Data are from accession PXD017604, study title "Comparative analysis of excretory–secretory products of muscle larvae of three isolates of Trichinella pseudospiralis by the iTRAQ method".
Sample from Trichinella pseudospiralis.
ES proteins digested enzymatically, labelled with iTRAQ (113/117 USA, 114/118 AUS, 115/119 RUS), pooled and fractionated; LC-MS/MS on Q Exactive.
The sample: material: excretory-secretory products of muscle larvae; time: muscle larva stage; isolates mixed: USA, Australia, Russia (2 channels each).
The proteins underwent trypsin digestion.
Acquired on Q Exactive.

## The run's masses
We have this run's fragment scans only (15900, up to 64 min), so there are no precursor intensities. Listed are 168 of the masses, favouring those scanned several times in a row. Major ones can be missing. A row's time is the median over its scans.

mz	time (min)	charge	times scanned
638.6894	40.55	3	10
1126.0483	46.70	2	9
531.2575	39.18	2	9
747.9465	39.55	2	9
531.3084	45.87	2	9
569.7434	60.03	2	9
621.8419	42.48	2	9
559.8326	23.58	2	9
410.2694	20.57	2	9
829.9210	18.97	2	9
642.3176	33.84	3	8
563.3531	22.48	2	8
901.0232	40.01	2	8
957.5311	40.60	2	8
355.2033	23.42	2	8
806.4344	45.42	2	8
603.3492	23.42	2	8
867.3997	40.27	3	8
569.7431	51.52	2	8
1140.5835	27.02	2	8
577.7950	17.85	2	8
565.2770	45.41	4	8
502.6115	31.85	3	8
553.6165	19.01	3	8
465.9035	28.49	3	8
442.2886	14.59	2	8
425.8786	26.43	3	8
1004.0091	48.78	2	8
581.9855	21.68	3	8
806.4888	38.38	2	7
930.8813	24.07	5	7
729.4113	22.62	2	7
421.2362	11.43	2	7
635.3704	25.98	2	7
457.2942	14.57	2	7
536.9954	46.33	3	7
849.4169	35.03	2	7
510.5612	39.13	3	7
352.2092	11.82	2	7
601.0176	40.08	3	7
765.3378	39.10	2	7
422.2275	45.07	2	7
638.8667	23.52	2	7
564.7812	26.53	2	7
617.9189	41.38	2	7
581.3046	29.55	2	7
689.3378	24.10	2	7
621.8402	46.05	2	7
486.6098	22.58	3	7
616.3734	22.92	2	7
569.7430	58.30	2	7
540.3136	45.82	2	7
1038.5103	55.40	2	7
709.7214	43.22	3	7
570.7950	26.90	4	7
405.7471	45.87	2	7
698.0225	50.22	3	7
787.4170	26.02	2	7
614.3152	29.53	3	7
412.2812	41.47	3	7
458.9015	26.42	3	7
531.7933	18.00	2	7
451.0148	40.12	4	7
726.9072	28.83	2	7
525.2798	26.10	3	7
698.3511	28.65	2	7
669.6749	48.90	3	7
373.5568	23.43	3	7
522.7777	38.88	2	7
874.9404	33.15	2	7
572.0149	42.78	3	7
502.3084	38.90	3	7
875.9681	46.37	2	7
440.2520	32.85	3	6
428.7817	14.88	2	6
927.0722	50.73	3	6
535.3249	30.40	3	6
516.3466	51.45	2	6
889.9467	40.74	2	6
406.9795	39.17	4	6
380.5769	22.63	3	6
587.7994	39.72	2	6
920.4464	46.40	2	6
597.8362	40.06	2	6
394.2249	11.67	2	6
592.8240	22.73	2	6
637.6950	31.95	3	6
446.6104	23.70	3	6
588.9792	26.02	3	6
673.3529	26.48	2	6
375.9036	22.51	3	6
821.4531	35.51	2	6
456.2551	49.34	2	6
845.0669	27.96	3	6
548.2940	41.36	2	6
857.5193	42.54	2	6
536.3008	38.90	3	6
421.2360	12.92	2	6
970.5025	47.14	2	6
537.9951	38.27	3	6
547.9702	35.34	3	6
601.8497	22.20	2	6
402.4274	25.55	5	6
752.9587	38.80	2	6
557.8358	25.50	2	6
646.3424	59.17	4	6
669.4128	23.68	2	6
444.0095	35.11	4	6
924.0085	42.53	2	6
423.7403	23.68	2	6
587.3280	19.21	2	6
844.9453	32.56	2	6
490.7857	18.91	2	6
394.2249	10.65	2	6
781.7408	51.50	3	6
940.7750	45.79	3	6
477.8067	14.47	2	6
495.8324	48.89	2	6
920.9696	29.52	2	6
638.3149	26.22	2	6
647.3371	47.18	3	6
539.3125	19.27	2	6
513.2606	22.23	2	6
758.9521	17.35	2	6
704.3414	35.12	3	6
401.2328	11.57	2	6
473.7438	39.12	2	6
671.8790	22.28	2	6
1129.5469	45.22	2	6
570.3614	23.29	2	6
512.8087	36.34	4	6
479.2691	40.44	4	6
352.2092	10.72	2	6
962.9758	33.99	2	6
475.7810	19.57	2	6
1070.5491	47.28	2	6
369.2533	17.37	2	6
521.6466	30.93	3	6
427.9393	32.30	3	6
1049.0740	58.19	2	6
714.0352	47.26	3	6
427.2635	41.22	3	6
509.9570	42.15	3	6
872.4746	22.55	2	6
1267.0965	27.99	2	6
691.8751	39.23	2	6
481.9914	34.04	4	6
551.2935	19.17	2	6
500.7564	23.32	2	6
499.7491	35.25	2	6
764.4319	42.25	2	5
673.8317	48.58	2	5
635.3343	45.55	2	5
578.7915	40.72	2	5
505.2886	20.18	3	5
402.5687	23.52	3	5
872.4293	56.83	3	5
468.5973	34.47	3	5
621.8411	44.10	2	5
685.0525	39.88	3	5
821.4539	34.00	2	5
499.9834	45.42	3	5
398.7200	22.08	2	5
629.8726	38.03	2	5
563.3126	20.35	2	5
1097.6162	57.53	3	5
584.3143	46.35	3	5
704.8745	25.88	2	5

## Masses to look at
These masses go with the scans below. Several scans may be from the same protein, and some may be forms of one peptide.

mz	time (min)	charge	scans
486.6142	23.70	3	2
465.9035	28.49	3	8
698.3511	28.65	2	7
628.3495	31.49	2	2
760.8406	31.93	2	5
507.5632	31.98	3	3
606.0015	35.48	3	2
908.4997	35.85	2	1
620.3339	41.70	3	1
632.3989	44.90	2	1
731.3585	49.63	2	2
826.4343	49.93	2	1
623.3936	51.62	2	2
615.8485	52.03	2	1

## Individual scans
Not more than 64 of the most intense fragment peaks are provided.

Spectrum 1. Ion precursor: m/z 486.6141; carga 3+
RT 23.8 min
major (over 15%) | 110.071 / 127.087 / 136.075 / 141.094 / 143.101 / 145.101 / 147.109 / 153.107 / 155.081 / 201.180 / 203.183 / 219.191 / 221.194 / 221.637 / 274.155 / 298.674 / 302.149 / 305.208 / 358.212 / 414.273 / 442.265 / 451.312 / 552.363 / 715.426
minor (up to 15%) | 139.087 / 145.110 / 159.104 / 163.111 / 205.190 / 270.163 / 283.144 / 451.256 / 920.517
Match: (itraq8)-HPGFYTK(itraq8) (98%)
Protein: Cytohesin-3 (Cyth3, A0A0V1J1U1)
Annotated peaks:
110.07,Imm-H
127.09,int PG-CO
136.08,Imm-Y
155.08,int PG
221.64,b1(2+)
270.16,b2(2+)
298.67,b3(2+)
302.15,int PGF
305.21,cleaved tag
358.21,y3(2+)
414.27,a1
442.27,b1
451.26,y5-H2O(2+)
451.31,y1
552.36,y2
715.43,y3

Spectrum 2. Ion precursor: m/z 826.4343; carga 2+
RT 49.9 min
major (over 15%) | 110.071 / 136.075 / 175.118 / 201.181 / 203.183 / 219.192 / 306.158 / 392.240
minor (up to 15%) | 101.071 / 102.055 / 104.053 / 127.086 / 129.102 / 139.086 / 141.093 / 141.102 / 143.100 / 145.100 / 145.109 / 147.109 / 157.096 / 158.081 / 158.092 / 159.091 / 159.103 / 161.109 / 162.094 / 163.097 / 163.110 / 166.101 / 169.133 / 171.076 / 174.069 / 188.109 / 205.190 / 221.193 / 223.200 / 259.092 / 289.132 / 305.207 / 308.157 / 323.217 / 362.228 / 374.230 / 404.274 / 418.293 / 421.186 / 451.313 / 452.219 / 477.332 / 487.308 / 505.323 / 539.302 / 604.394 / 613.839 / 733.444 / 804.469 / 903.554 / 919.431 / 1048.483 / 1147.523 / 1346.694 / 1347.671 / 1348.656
Match: (itraq8)-SLVEAVEQAN(deam)MR (99%)
Protein: Vitellogenin (T4C_805, A0A0V1JMQ7)
Annotated peaks:
101.07,Imm-Q
102.06,Imm-E
104.05,Imm-M
158.09,y1-NH3
175.12,y1
289.13,y2-NH3
306.16,y2
392.24,b1
421.19,y3
477.33,a2
505.32,b2
604.39,b3
733.44,b4
804.47,b5
903.55,b6
919.43,y8
1048.48,y9
1147.52,y10
1346.69,b10

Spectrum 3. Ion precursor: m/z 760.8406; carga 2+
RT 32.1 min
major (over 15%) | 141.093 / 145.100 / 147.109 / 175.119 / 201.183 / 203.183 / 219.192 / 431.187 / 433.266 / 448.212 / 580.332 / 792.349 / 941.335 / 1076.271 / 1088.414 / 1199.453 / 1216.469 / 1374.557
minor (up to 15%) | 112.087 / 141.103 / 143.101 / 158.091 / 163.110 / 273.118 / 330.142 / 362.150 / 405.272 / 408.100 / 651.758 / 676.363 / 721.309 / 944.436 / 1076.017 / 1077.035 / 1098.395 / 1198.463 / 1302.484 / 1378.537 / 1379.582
Match: (itraq8)-QFC(mmts)AGSETGDR (99%)
Protein: Cytohesin-3 (Cyth3, A0A0V1J1U1)
Annotated peaks:
112.09,Imm-R-NH3
158.09,y1-NH3
175.12,y1
273.12,y2-NH3
330.14,y3-NH3
405.27,a1
431.19,y4-NH3
433.27,b1
448.21,y4
580.33,b2
721.31,y7
792.35,y8
941.34,y9
944.44,b6
1088.41,y10

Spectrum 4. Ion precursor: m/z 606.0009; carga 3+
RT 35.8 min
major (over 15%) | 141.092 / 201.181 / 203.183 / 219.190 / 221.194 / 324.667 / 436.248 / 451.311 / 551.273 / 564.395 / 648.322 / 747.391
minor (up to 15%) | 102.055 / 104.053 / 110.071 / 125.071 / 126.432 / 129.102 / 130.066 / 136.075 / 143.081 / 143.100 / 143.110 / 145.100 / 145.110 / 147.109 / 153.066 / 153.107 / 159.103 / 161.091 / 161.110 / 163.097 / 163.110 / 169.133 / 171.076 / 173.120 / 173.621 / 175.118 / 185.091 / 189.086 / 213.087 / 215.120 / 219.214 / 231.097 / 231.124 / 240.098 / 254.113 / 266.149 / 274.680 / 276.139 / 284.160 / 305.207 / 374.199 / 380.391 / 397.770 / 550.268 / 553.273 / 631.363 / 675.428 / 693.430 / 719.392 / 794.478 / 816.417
Match: (itraq8)-MDPVSTSTEIK(itraq8) (99%)
Protein: Protein SET (Set, A0A0V1HGV9)
Annotated peaks:
102.06,Imm-E
104.05,Imm-M
161.09,int ST-CO
171.08,int ST-H2O
189.09,int ST
305.21,cleaved tag
436.25,b1
451.31,y1
551.27,b2
564.40,y2
648.32,b3
675.43,y3-H2O
693.43,y3
719.39,a4
747.39,b4
794.48,y4
816.42,b5-H2O

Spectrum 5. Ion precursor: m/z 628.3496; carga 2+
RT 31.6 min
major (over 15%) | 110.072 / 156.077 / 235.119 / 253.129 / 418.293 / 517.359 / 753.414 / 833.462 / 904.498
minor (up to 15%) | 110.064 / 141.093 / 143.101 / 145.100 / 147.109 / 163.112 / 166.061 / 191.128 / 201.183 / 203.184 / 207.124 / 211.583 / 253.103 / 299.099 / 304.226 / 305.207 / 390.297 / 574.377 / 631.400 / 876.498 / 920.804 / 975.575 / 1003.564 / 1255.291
Match: (itraq8)-IVGGSDAVPH (99%)
Protein: Cytohesin-3 (Cyth3, A0A0V1J1U1)
Annotated peaks:
110.07,Imm-H
156.08,y1
235.12,y2-H2O
253.13,y2
390.30,a1
418.29,b1
517.36,b2
574.38,b3
631.40,b4
833.46,b6
876.50,a7
904.50,b7
975.58,a8
1003.56,b8

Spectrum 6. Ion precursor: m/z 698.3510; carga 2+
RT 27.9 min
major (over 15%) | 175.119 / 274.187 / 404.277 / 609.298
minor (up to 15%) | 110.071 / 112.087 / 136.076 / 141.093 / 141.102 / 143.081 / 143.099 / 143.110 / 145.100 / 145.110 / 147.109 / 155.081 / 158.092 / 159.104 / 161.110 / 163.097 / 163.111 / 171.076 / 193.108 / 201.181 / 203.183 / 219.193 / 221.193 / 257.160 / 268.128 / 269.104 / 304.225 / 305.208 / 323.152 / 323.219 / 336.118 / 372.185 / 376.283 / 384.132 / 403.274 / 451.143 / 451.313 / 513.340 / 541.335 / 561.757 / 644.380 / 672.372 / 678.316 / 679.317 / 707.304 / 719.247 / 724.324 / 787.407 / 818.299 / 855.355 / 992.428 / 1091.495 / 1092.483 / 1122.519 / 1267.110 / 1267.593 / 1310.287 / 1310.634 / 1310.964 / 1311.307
Match: (itraq8)-VHMN(deam)GYDVR (99%)
Protein: Cytohesin-3 (Cyth3, A0A0V1J1U1)
Annotated peaks:
110.07,Imm-H
112.09,Imm-R-NH3
136.08,Imm-Y
158.09,y1-NH3
175.12,y1
257.16,y2-NH3
268.13,y4-NH3(2+)
269.10,int HM
274.19,y2
336.12,int N(deam)GY
372.19,y3-NH3
376.28,a1
384.13,int HMN(deam)
404.28,b1
451.14,int N(deam)GYD
513.34,a2
541.34,b2
561.76,b7(2+)
609.30,y5
644.38,a3
672.37,b3
707.30,y6-NH3
724.32,y6
787.41,b4
855.36,y7
992.43,y8
1122.52,b7

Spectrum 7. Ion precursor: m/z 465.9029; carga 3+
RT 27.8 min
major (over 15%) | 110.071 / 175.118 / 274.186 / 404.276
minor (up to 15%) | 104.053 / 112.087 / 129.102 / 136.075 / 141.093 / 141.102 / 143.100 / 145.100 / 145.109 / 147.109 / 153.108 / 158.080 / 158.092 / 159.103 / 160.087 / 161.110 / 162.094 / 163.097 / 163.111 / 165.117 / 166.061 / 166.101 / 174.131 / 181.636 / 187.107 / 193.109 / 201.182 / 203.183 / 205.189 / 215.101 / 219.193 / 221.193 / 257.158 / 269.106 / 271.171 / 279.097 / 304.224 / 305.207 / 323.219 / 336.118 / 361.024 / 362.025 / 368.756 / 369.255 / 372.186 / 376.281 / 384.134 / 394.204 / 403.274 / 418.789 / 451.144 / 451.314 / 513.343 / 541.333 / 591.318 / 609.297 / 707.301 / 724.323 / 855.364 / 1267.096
The same neutral mass as scan 6, at another charge and at about the same time. Shared peaks include that scan's b1, b2, y1, y2, y5, y6 and y7.
Match: (itraq8)-VHMN(deam)GYDVR (99%)
Protein: Cytohesin-3 (Cyth3, A0A0V1J1U1)
Annotated peaks:
104.05,Imm-M
110.07,Imm-H
112.09,Imm-R-NH3
136.08,Imm-Y
158.09,y1-NH3
175.12,y1
187.11,int DV-CO
215.10,int DV
257.16,y2-NH3
269.11,int HM
271.17,b2(2+)
274.19,y2
279.10,int YD
336.12,int N(deam)GY
372.19,y3-NH3
376.28,a1
384.13,int HMN(deam)
394.20,b4(2+)
404.28,b1
451.14,int N(deam)GYD
513.34,a2
541.33,b2
609.30,y5
707.30,y6-NH3
724.32,y6
855.36,y7

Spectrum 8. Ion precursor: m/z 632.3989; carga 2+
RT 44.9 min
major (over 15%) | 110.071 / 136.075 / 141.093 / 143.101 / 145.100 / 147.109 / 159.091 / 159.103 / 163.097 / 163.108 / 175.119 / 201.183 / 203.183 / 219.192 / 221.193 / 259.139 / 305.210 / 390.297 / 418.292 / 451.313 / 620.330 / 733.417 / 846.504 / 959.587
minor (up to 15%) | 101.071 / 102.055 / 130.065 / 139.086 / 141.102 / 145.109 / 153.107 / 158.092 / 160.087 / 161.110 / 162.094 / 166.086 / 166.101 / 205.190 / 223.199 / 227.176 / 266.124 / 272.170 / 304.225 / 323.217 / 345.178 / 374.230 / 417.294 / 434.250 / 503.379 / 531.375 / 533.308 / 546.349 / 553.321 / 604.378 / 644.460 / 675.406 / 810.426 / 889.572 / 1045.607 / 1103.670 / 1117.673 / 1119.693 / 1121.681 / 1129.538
Match: (itraq8)-LLLSTGVTR (99%)
Protein: Rab GDP dissociation inhibitor (Gdi1, A0A0V1EPL0)
Annotated peaks:
158.09,y1-NH3
175.12,y1
259.14,y2-NH3
305.21,cleaved tag
345.18,int STGV
390.30,a1
418.29,b1
503.38,a2
531.38,b2
533.31,y5
620.33,y6
644.46,b3
733.42,y7
846.50,y8
889.57,b6

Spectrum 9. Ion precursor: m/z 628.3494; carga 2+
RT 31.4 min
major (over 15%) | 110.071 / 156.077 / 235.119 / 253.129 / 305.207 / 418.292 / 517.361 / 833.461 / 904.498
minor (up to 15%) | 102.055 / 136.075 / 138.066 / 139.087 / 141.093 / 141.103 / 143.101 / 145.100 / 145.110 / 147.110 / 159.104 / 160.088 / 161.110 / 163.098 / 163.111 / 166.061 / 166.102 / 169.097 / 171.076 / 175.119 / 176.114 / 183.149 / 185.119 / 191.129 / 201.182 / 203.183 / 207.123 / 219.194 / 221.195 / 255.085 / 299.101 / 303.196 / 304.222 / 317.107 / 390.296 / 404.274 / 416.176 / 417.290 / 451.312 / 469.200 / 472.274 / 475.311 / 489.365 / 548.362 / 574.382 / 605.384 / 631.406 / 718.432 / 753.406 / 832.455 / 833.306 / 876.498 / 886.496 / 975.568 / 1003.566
Same precursor as scan 5 and at about the same time. Shared peaks include that scan's b2, b3, b4, b6, b7, b8, y1 and y2.
Match: (itraq8)-IVGGSDAVPH (99%)
Protein: Cytohesin-3 (Cyth3, A0A0V1J1U1)
Annotated peaks:
110.07,Imm-H
138.07,y1-H2O
156.08,y1
235.12,y2-H2O
253.13,y2
317.11,int GGSD
390.30,a1
418.29,b1
489.37,a2
517.36,b2
574.38,b3
631.41,b4
718.43,b5
833.46,b6
876.50,a7
886.50,b7-H2O
904.50,b7
975.57,a8
1003.57,b8

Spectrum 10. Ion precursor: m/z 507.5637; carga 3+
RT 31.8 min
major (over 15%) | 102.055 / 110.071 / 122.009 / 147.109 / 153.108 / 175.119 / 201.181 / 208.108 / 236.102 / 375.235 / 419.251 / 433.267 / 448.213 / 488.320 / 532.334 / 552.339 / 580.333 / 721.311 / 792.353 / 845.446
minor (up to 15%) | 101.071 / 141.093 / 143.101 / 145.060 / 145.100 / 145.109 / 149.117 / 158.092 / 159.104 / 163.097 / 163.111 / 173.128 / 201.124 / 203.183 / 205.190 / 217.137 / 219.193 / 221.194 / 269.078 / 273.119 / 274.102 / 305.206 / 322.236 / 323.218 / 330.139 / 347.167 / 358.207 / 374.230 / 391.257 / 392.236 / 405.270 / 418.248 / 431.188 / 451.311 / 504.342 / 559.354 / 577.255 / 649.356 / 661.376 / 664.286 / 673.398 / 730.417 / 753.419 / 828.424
The same neutral mass as scan 3, in a different charge state and at about the same time. The peaks in common include scan 3's b1, b2, y1, y4, y7 and y8.
Match: (itraq8)-QFC(mmts)AGSETGDR (99%)
Protein: Cytohesin-3 (Cyth3, A0A0V1J1U1)
Annotated peaks:
101.07,Imm-Q
102.06,Imm-E
158.09,y1-NH3
175.12,y1
273.12,y2-NH3
274.10,int GSE
330.14,y3-NH3
347.17,y3
405.27,a1
431.19,y4-NH3
433.27,b1
448.21,y4
552.34,a2
577.26,y5
580.33,b2
664.29,y6
721.31,y7
792.35,y8

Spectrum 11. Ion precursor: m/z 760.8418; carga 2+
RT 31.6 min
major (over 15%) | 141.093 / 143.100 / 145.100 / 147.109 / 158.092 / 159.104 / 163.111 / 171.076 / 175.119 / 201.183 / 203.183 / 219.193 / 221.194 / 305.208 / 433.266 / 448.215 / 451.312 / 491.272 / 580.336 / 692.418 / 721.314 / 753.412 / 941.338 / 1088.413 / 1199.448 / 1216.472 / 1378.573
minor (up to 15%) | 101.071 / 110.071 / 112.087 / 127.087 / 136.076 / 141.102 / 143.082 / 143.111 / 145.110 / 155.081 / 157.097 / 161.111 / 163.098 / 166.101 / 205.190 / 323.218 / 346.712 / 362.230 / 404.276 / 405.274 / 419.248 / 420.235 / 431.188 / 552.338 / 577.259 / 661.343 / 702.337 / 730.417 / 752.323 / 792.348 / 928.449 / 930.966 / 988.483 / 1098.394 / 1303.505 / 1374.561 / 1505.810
Same neutral mass as scan 10, at another charge and at about the same time. Shared peaks include scan 10's b1, b2, y1, y4, y5, y7 and y8.
Match: (itraq8)-QFC(mmts)AGSETGDR (99%)
Protein: Cytohesin-3 (Cyth3, A0A0V1J1U1)
Annotated peaks:
101.07,Imm-Q
112.09,Imm-R-NH3
158.09,y1-NH3
175.12,y1
405.27,a1
431.19,y4-NH3
433.27,b1
448.22,y4
552.34,a2
577.26,y5
580.34,b2
721.31,y7
752.32,parent-NH3(2+)
792.35,y8
941.34,y9
1088.41,y10

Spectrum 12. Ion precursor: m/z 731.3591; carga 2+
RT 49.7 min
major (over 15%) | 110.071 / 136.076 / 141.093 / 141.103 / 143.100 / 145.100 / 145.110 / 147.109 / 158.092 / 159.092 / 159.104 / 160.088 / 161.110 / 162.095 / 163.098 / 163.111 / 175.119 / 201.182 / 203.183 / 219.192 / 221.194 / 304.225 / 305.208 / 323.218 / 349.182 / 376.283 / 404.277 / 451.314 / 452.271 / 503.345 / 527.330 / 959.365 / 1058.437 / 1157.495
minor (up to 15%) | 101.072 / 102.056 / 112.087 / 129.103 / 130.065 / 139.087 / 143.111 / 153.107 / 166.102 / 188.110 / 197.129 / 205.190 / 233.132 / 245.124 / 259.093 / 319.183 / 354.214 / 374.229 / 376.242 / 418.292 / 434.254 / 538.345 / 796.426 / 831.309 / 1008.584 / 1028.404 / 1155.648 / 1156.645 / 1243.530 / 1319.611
Match: (itraq8)-VVQC(mmts)AFDSSR (98%)
Protein: Abnormal cell migration protein 18-like fibronectin type I domain-containing protein (F42A8.1, A0A0V1FWG8)
Annotated peaks:
101.07,Imm-Q
112.09,Imm-R-NH3
158.09,y1-NH3
175.12,y1
245.12,y2-NH3
349.18,y3
376.28,a1
404.28,b1
503.35,b2
831.31,y7
959.37,y8
1058.44,y9

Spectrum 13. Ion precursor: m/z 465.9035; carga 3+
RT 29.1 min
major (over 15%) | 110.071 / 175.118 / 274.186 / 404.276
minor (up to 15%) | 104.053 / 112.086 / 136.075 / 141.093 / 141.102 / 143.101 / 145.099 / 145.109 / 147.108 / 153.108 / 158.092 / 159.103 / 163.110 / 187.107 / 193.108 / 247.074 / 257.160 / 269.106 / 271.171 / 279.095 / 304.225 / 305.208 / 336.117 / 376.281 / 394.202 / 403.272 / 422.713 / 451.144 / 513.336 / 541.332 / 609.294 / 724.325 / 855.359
Same neutral mass as scan 6, in a different charge state. Recurring here: that scan's b1, b2, y1, y2, y5, y6 and y7.
Match: (itraq8)-VHMN(deam)GYDVR (99%)
Protein: Cytohesin-3 (Cyth3, A0A0V1J1U1)
Annotated peaks:
104.05,Imm-M
110.07,Imm-H
112.09,Imm-R-NH3
136.08,Imm-Y
158.09,y1-NH3
175.12,y1
247.07,int MN(deam)
257.16,y2-NH3
269.11,int HM
271.17,b2(2+)
274.19,y2
279.10,int YD
305.21,cleaved tag
336.12,int N(deam)GY
376.28,a1
394.20,b4(2+)
404.28,b1
422.71,b5(2+)
451.14,int N(deam)GYD
513.34,a2
541.33,b2
609.29,y5
724.33,y6
855.36,y7

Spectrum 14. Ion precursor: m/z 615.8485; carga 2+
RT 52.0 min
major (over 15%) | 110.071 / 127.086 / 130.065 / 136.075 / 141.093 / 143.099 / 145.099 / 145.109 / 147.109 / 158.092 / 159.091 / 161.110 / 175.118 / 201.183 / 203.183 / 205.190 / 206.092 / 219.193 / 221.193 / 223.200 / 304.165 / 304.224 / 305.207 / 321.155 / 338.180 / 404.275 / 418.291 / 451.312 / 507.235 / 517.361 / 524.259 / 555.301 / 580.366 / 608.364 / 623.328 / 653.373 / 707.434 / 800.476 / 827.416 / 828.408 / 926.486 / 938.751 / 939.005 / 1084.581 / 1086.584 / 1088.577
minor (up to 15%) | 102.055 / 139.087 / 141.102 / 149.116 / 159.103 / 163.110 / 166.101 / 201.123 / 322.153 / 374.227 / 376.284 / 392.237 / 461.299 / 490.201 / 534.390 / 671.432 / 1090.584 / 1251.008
Match: (itraq8)-VGFVWYR (99%)
Protein: Abnormal cell migration protein 18-like fibronectin type I domain-containing protein (F42A8.1, A0A0V1FWG8)
Annotated peaks:
136.08,Imm-Y
158.09,y1-NH3
159.09,Imm-W
175.12,y1
304.17,int GFV
321.16,y2-NH3
338.18,y2
376.28,a1
404.28,b1
461.30,b2
507.24,y3-NH3
524.26,y3
580.37,a3
608.36,b3
623.33,y4
707.43,b4
827.42,y6

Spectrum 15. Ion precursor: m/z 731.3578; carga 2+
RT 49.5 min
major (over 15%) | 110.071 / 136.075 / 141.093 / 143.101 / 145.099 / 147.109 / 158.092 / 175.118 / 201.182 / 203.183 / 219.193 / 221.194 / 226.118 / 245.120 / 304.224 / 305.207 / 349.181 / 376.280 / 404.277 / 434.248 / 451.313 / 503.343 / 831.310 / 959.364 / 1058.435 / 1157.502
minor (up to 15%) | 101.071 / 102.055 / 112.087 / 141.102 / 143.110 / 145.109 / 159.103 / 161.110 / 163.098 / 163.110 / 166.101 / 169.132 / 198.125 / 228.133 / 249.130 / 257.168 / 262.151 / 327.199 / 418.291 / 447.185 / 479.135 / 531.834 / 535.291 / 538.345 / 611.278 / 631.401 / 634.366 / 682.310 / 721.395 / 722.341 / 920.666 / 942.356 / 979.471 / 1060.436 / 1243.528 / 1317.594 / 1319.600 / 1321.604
The same precursor as scan 12 and at about the same time. Shared peaks include scan 12's b1, b2, y1, y3, y7, y8 and y9.
Match: (itraq8)-VVQC(mmts)AFDSSR (99%)
Protein: Abnormal cell migration protein 18-like fibronectin type I domain-containing protein (F42A8.1, A0A0V1FWG8)
Annotated peaks:
101.07,Imm-Q
112.09,Imm-R-NH3
158.09,y1-NH3
175.12,y1
245.12,y2-NH3
262.15,y2
349.18,y3
376.28,a1
404.28,b1
447.19,y4-NH3
503.34,b2
611.28,y5
631.40,b3
682.31,y6
722.34,parent-H2O(2+)
831.31,y7
942.36,y8-NH3
959.36,y8
1058.44,y9

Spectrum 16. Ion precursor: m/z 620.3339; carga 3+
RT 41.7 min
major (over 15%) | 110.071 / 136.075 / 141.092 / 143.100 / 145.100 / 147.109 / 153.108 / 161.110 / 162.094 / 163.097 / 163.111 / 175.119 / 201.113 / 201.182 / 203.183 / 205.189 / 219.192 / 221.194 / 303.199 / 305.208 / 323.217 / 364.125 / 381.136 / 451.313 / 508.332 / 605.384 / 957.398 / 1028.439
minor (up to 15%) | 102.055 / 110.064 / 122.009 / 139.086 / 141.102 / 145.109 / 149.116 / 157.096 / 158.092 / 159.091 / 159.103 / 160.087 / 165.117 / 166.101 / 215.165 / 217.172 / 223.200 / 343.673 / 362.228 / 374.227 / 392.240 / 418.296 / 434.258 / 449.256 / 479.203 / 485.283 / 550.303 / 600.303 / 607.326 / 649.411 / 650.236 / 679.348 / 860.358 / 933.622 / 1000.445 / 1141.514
Match: (itraq8)-SSAGSC(mmts)GGALLPGK(itraq8) (99%)
Protein: Cytohesin-3 (Cyth3, A0A0V1J1U1)
Annotated peaks:
303.20,y3(2+)
305.21,cleaved tag
392.24,b1
451.31,y1
508.33,y2
550.30,b3
605.38,y3
607.33,b4
957.40,b8
1028.44,b9
1141.51,b10

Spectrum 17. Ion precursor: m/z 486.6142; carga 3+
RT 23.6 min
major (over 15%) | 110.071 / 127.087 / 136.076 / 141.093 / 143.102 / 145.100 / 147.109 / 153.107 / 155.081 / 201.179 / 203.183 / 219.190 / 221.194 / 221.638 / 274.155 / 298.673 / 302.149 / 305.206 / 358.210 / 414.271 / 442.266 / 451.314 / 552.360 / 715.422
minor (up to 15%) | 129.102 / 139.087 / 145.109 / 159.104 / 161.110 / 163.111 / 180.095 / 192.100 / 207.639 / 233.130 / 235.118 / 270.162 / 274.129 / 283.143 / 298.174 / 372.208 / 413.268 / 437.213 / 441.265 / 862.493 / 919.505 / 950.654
The same precursor as scan 1 and at about the same time. Shared peaks include that scan's b1, b1(2+), b2(2+), b3(2+), y1, y2, y3 and y3(2+).
Match: (itraq8)-HPGFYTK(itraq8) (99%)
Protein: Cytohesin-3 (Cyth3, A0A0V1J1U1)
Annotated peaks:
110.07,Imm-H
127.09,int PG-CO
136.08,Imm-Y
155.08,int PG
221.64,b1(2+)
270.16,b2(2+)
298.67,b3(2+)
302.15,int PGF
358.21,y3(2+)
372.21,b4(2+)
414.27,a1
442.27,b1
451.31,y1
552.36,y2
715.42,y3
862.49,y4
919.51,y5

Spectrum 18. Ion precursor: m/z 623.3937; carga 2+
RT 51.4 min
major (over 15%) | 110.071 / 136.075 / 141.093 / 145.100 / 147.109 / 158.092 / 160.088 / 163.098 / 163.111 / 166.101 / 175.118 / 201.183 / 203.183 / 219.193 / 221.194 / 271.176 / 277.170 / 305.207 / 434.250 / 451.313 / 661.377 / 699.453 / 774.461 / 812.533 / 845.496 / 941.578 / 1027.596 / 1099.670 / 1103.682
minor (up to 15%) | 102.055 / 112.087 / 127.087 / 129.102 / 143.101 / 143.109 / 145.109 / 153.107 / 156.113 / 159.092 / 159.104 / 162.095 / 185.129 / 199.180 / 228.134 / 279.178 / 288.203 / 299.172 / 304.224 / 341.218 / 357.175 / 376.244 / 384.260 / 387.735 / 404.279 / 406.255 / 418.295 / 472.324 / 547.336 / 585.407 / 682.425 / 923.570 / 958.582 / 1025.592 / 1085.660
Match: (itraq8)-EINLALLR (99%)
Protein: Vitellogenin (T4C_805, A0A0V1JMQ7)
Annotated peaks:
102.06,Imm-E
112.09,Imm-R-NH3
158.09,y1-NH3
175.12,y1
271.18,y2-NH3
288.20,y2
299.17,int NLA
341.22,int INL
384.26,y3-NH3
406.26,a1
434.25,b1
472.32,y4
547.34,b2
585.41,y5
661.38,b3
682.43,y6-NH3
699.45,y6
774.46,b4
812.53,y7
845.50,b5
958.58,b6

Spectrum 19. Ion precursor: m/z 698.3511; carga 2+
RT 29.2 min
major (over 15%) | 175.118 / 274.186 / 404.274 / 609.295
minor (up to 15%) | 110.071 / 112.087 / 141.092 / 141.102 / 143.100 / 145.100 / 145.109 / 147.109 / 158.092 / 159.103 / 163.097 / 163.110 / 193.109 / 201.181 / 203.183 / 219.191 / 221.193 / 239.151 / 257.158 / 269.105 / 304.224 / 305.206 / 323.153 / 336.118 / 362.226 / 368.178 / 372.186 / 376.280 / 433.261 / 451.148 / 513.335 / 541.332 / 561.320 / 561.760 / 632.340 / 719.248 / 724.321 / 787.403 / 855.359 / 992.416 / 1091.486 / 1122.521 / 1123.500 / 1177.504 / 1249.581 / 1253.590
The same precursor as scan 6. The peaks in common include scan 6's b7, b7(2+), y1, y2, y5, y6, y7 and y8.
Match: (itraq8)-VHMN(deam)GYDVR (99%)
Protein: Cytohesin-3 (Cyth3, A0A0V1J1U1)
Annotated peaks:
110.07,Imm-H
112.09,Imm-R-NH3
158.09,y1-NH3
175.12,y1
257.16,y2-NH3
269.11,int HM
274.19,y2
336.12,int N(deam)GY
372.19,y3-NH3
376.28,a1
404.27,b1
541.33,b2
561.76,b7(2+)
609.30,y5
724.32,y6
787.40,b4
855.36,y7
992.42,y8
1122.52,b7

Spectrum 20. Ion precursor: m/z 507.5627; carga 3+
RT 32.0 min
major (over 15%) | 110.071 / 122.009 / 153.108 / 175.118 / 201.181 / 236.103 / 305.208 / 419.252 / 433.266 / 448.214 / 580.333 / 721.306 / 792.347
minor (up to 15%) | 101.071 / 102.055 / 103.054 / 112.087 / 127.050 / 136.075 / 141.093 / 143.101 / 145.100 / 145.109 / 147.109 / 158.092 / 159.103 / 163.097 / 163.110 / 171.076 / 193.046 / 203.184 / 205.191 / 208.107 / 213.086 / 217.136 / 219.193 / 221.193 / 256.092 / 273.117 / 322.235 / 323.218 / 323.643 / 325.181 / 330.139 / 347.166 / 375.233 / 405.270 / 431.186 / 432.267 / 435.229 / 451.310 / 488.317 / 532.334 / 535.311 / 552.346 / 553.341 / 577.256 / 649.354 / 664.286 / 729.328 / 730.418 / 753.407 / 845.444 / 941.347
The same neutral mass as scan 3, in a different charge state and at about the same time. Shared peaks include that scan's b1, b2, y1, y4, y7, y8 and y9.
Match: (itraq8)-QFC(mmts)AGSETGDR (99%)
Protein: Cytohesin-3 (Cyth3, A0A0V1J1U1)
Annotated peaks:
101.07,Imm-Q
102.06,Imm-E
112.09,Imm-R-NH3
158.09,y1-NH3
175.12,y1
273.12,y2-NH3
323.64,y6-H2O(2+)
330.14,y3-NH3
347.17,y3
405.27,a1
431.19,y4-NH3
433.27,b1
448.21,y4
552.35,a2
577.26,y5
580.33,b2
664.29,y6
721.31,y7
729.33,b3
792.35,y8
941.35,y9

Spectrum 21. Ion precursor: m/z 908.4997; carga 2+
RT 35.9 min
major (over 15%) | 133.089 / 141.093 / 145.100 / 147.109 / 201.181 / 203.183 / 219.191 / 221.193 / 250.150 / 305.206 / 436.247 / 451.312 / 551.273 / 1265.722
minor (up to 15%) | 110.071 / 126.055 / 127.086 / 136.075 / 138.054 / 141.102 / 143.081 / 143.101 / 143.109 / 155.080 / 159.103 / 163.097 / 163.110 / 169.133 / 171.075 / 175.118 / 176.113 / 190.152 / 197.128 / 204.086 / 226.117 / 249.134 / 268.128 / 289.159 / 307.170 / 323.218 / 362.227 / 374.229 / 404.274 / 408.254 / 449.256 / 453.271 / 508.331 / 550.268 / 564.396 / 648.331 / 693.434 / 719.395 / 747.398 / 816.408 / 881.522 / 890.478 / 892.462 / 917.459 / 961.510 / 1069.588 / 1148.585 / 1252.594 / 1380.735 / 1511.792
Same neutral mass as scan 4, at another charge and at about the same time. Recurring here: scan 4's b1, b2, b3, b4, y1, y2 and y3.
Match: (itraq8)-MDPVSTSTEIK(itraq8) (99%)
Protein: Protein SET (Set, A0A0V1HGV9)
Annotated peaks:
408.25,a1
436.25,b1
451.31,y1
551.27,b2
564.40,y2
648.33,b3
693.43,y3
719.40,a4
747.40,b4
816.41,b5-H2O
881.52,y5
917.46,b6-H2O
1069.59,y7
1252.59,b9
1265.72,y9
1380.74,y10

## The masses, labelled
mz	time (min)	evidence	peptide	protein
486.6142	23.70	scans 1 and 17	(itraq8)-HPGFYTK(itraq8)	Cyth3
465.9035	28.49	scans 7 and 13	(itraq8)-VHMN(deam)GYDVR	Cyth3
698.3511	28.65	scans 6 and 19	(itraq8)-VHMN(deam)GYDVR	Cyth3
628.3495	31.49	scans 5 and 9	(itraq8)-IVGGSDAVPH	Cyth3
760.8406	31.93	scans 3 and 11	(itraq8)-QFC(mmts)AGSETGDR	Cyth3
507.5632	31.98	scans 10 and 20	(itraq8)-QFC(mmts)AGSETGDR	Cyth3
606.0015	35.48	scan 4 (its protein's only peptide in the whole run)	(itraq8)-MDPVSTSTEIK(itraq8)	Set (rests on one peptide)
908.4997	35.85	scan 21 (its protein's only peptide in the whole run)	(itraq8)-MDPVSTSTEIK(itraq8)	Set (rests on one peptide)
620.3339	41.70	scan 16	(itraq8)-SSAGSC(mmts)GGALLPGK(itraq8)	Cyth3
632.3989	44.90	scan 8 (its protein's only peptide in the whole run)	(itraq8)-LLLSTGVTR	Gdi1 (rests on one peptide)
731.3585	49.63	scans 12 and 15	(itraq8)-VVQC(mmts)AFDSSR	F42A8.1
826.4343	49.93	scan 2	(itraq8)-SLVEAVEQAN(deam)MR	Vitellogenin (A0A0V1JMQ7)
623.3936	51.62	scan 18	(itraq8)-EINLALLR	Vitellogenin (A0A0V1JMQ7)
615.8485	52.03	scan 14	(itraq8)-VGFVWYR	F42A8.1

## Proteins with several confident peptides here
- Scans 1, 3, 5, 6, 7, 9, 10, 11, 13, 16, 17, 19 and 20: 5 peptides of Cytohesin-3 (Cyth3, A0A0V1J1U1). These scans cover residues 39-48, 62-75, 126-134, 212-222 and 258-264 of its 672 residues.
- Scans 2 and 18: 2 peptides of Vitellogenin (T4C_805, A0A0V1JMQ7). These scans cover residues 381-392 and 941-948 of its 3458 residues.
- Scans 12, 14 and 15: 2 peptides of Abnormal cell migration protein 18-like fibronectin type I domain-containing protein (F42A8.1, A0A0V1FWG8). These scans cover residues 52-58 and 307-316 of its 369 residues.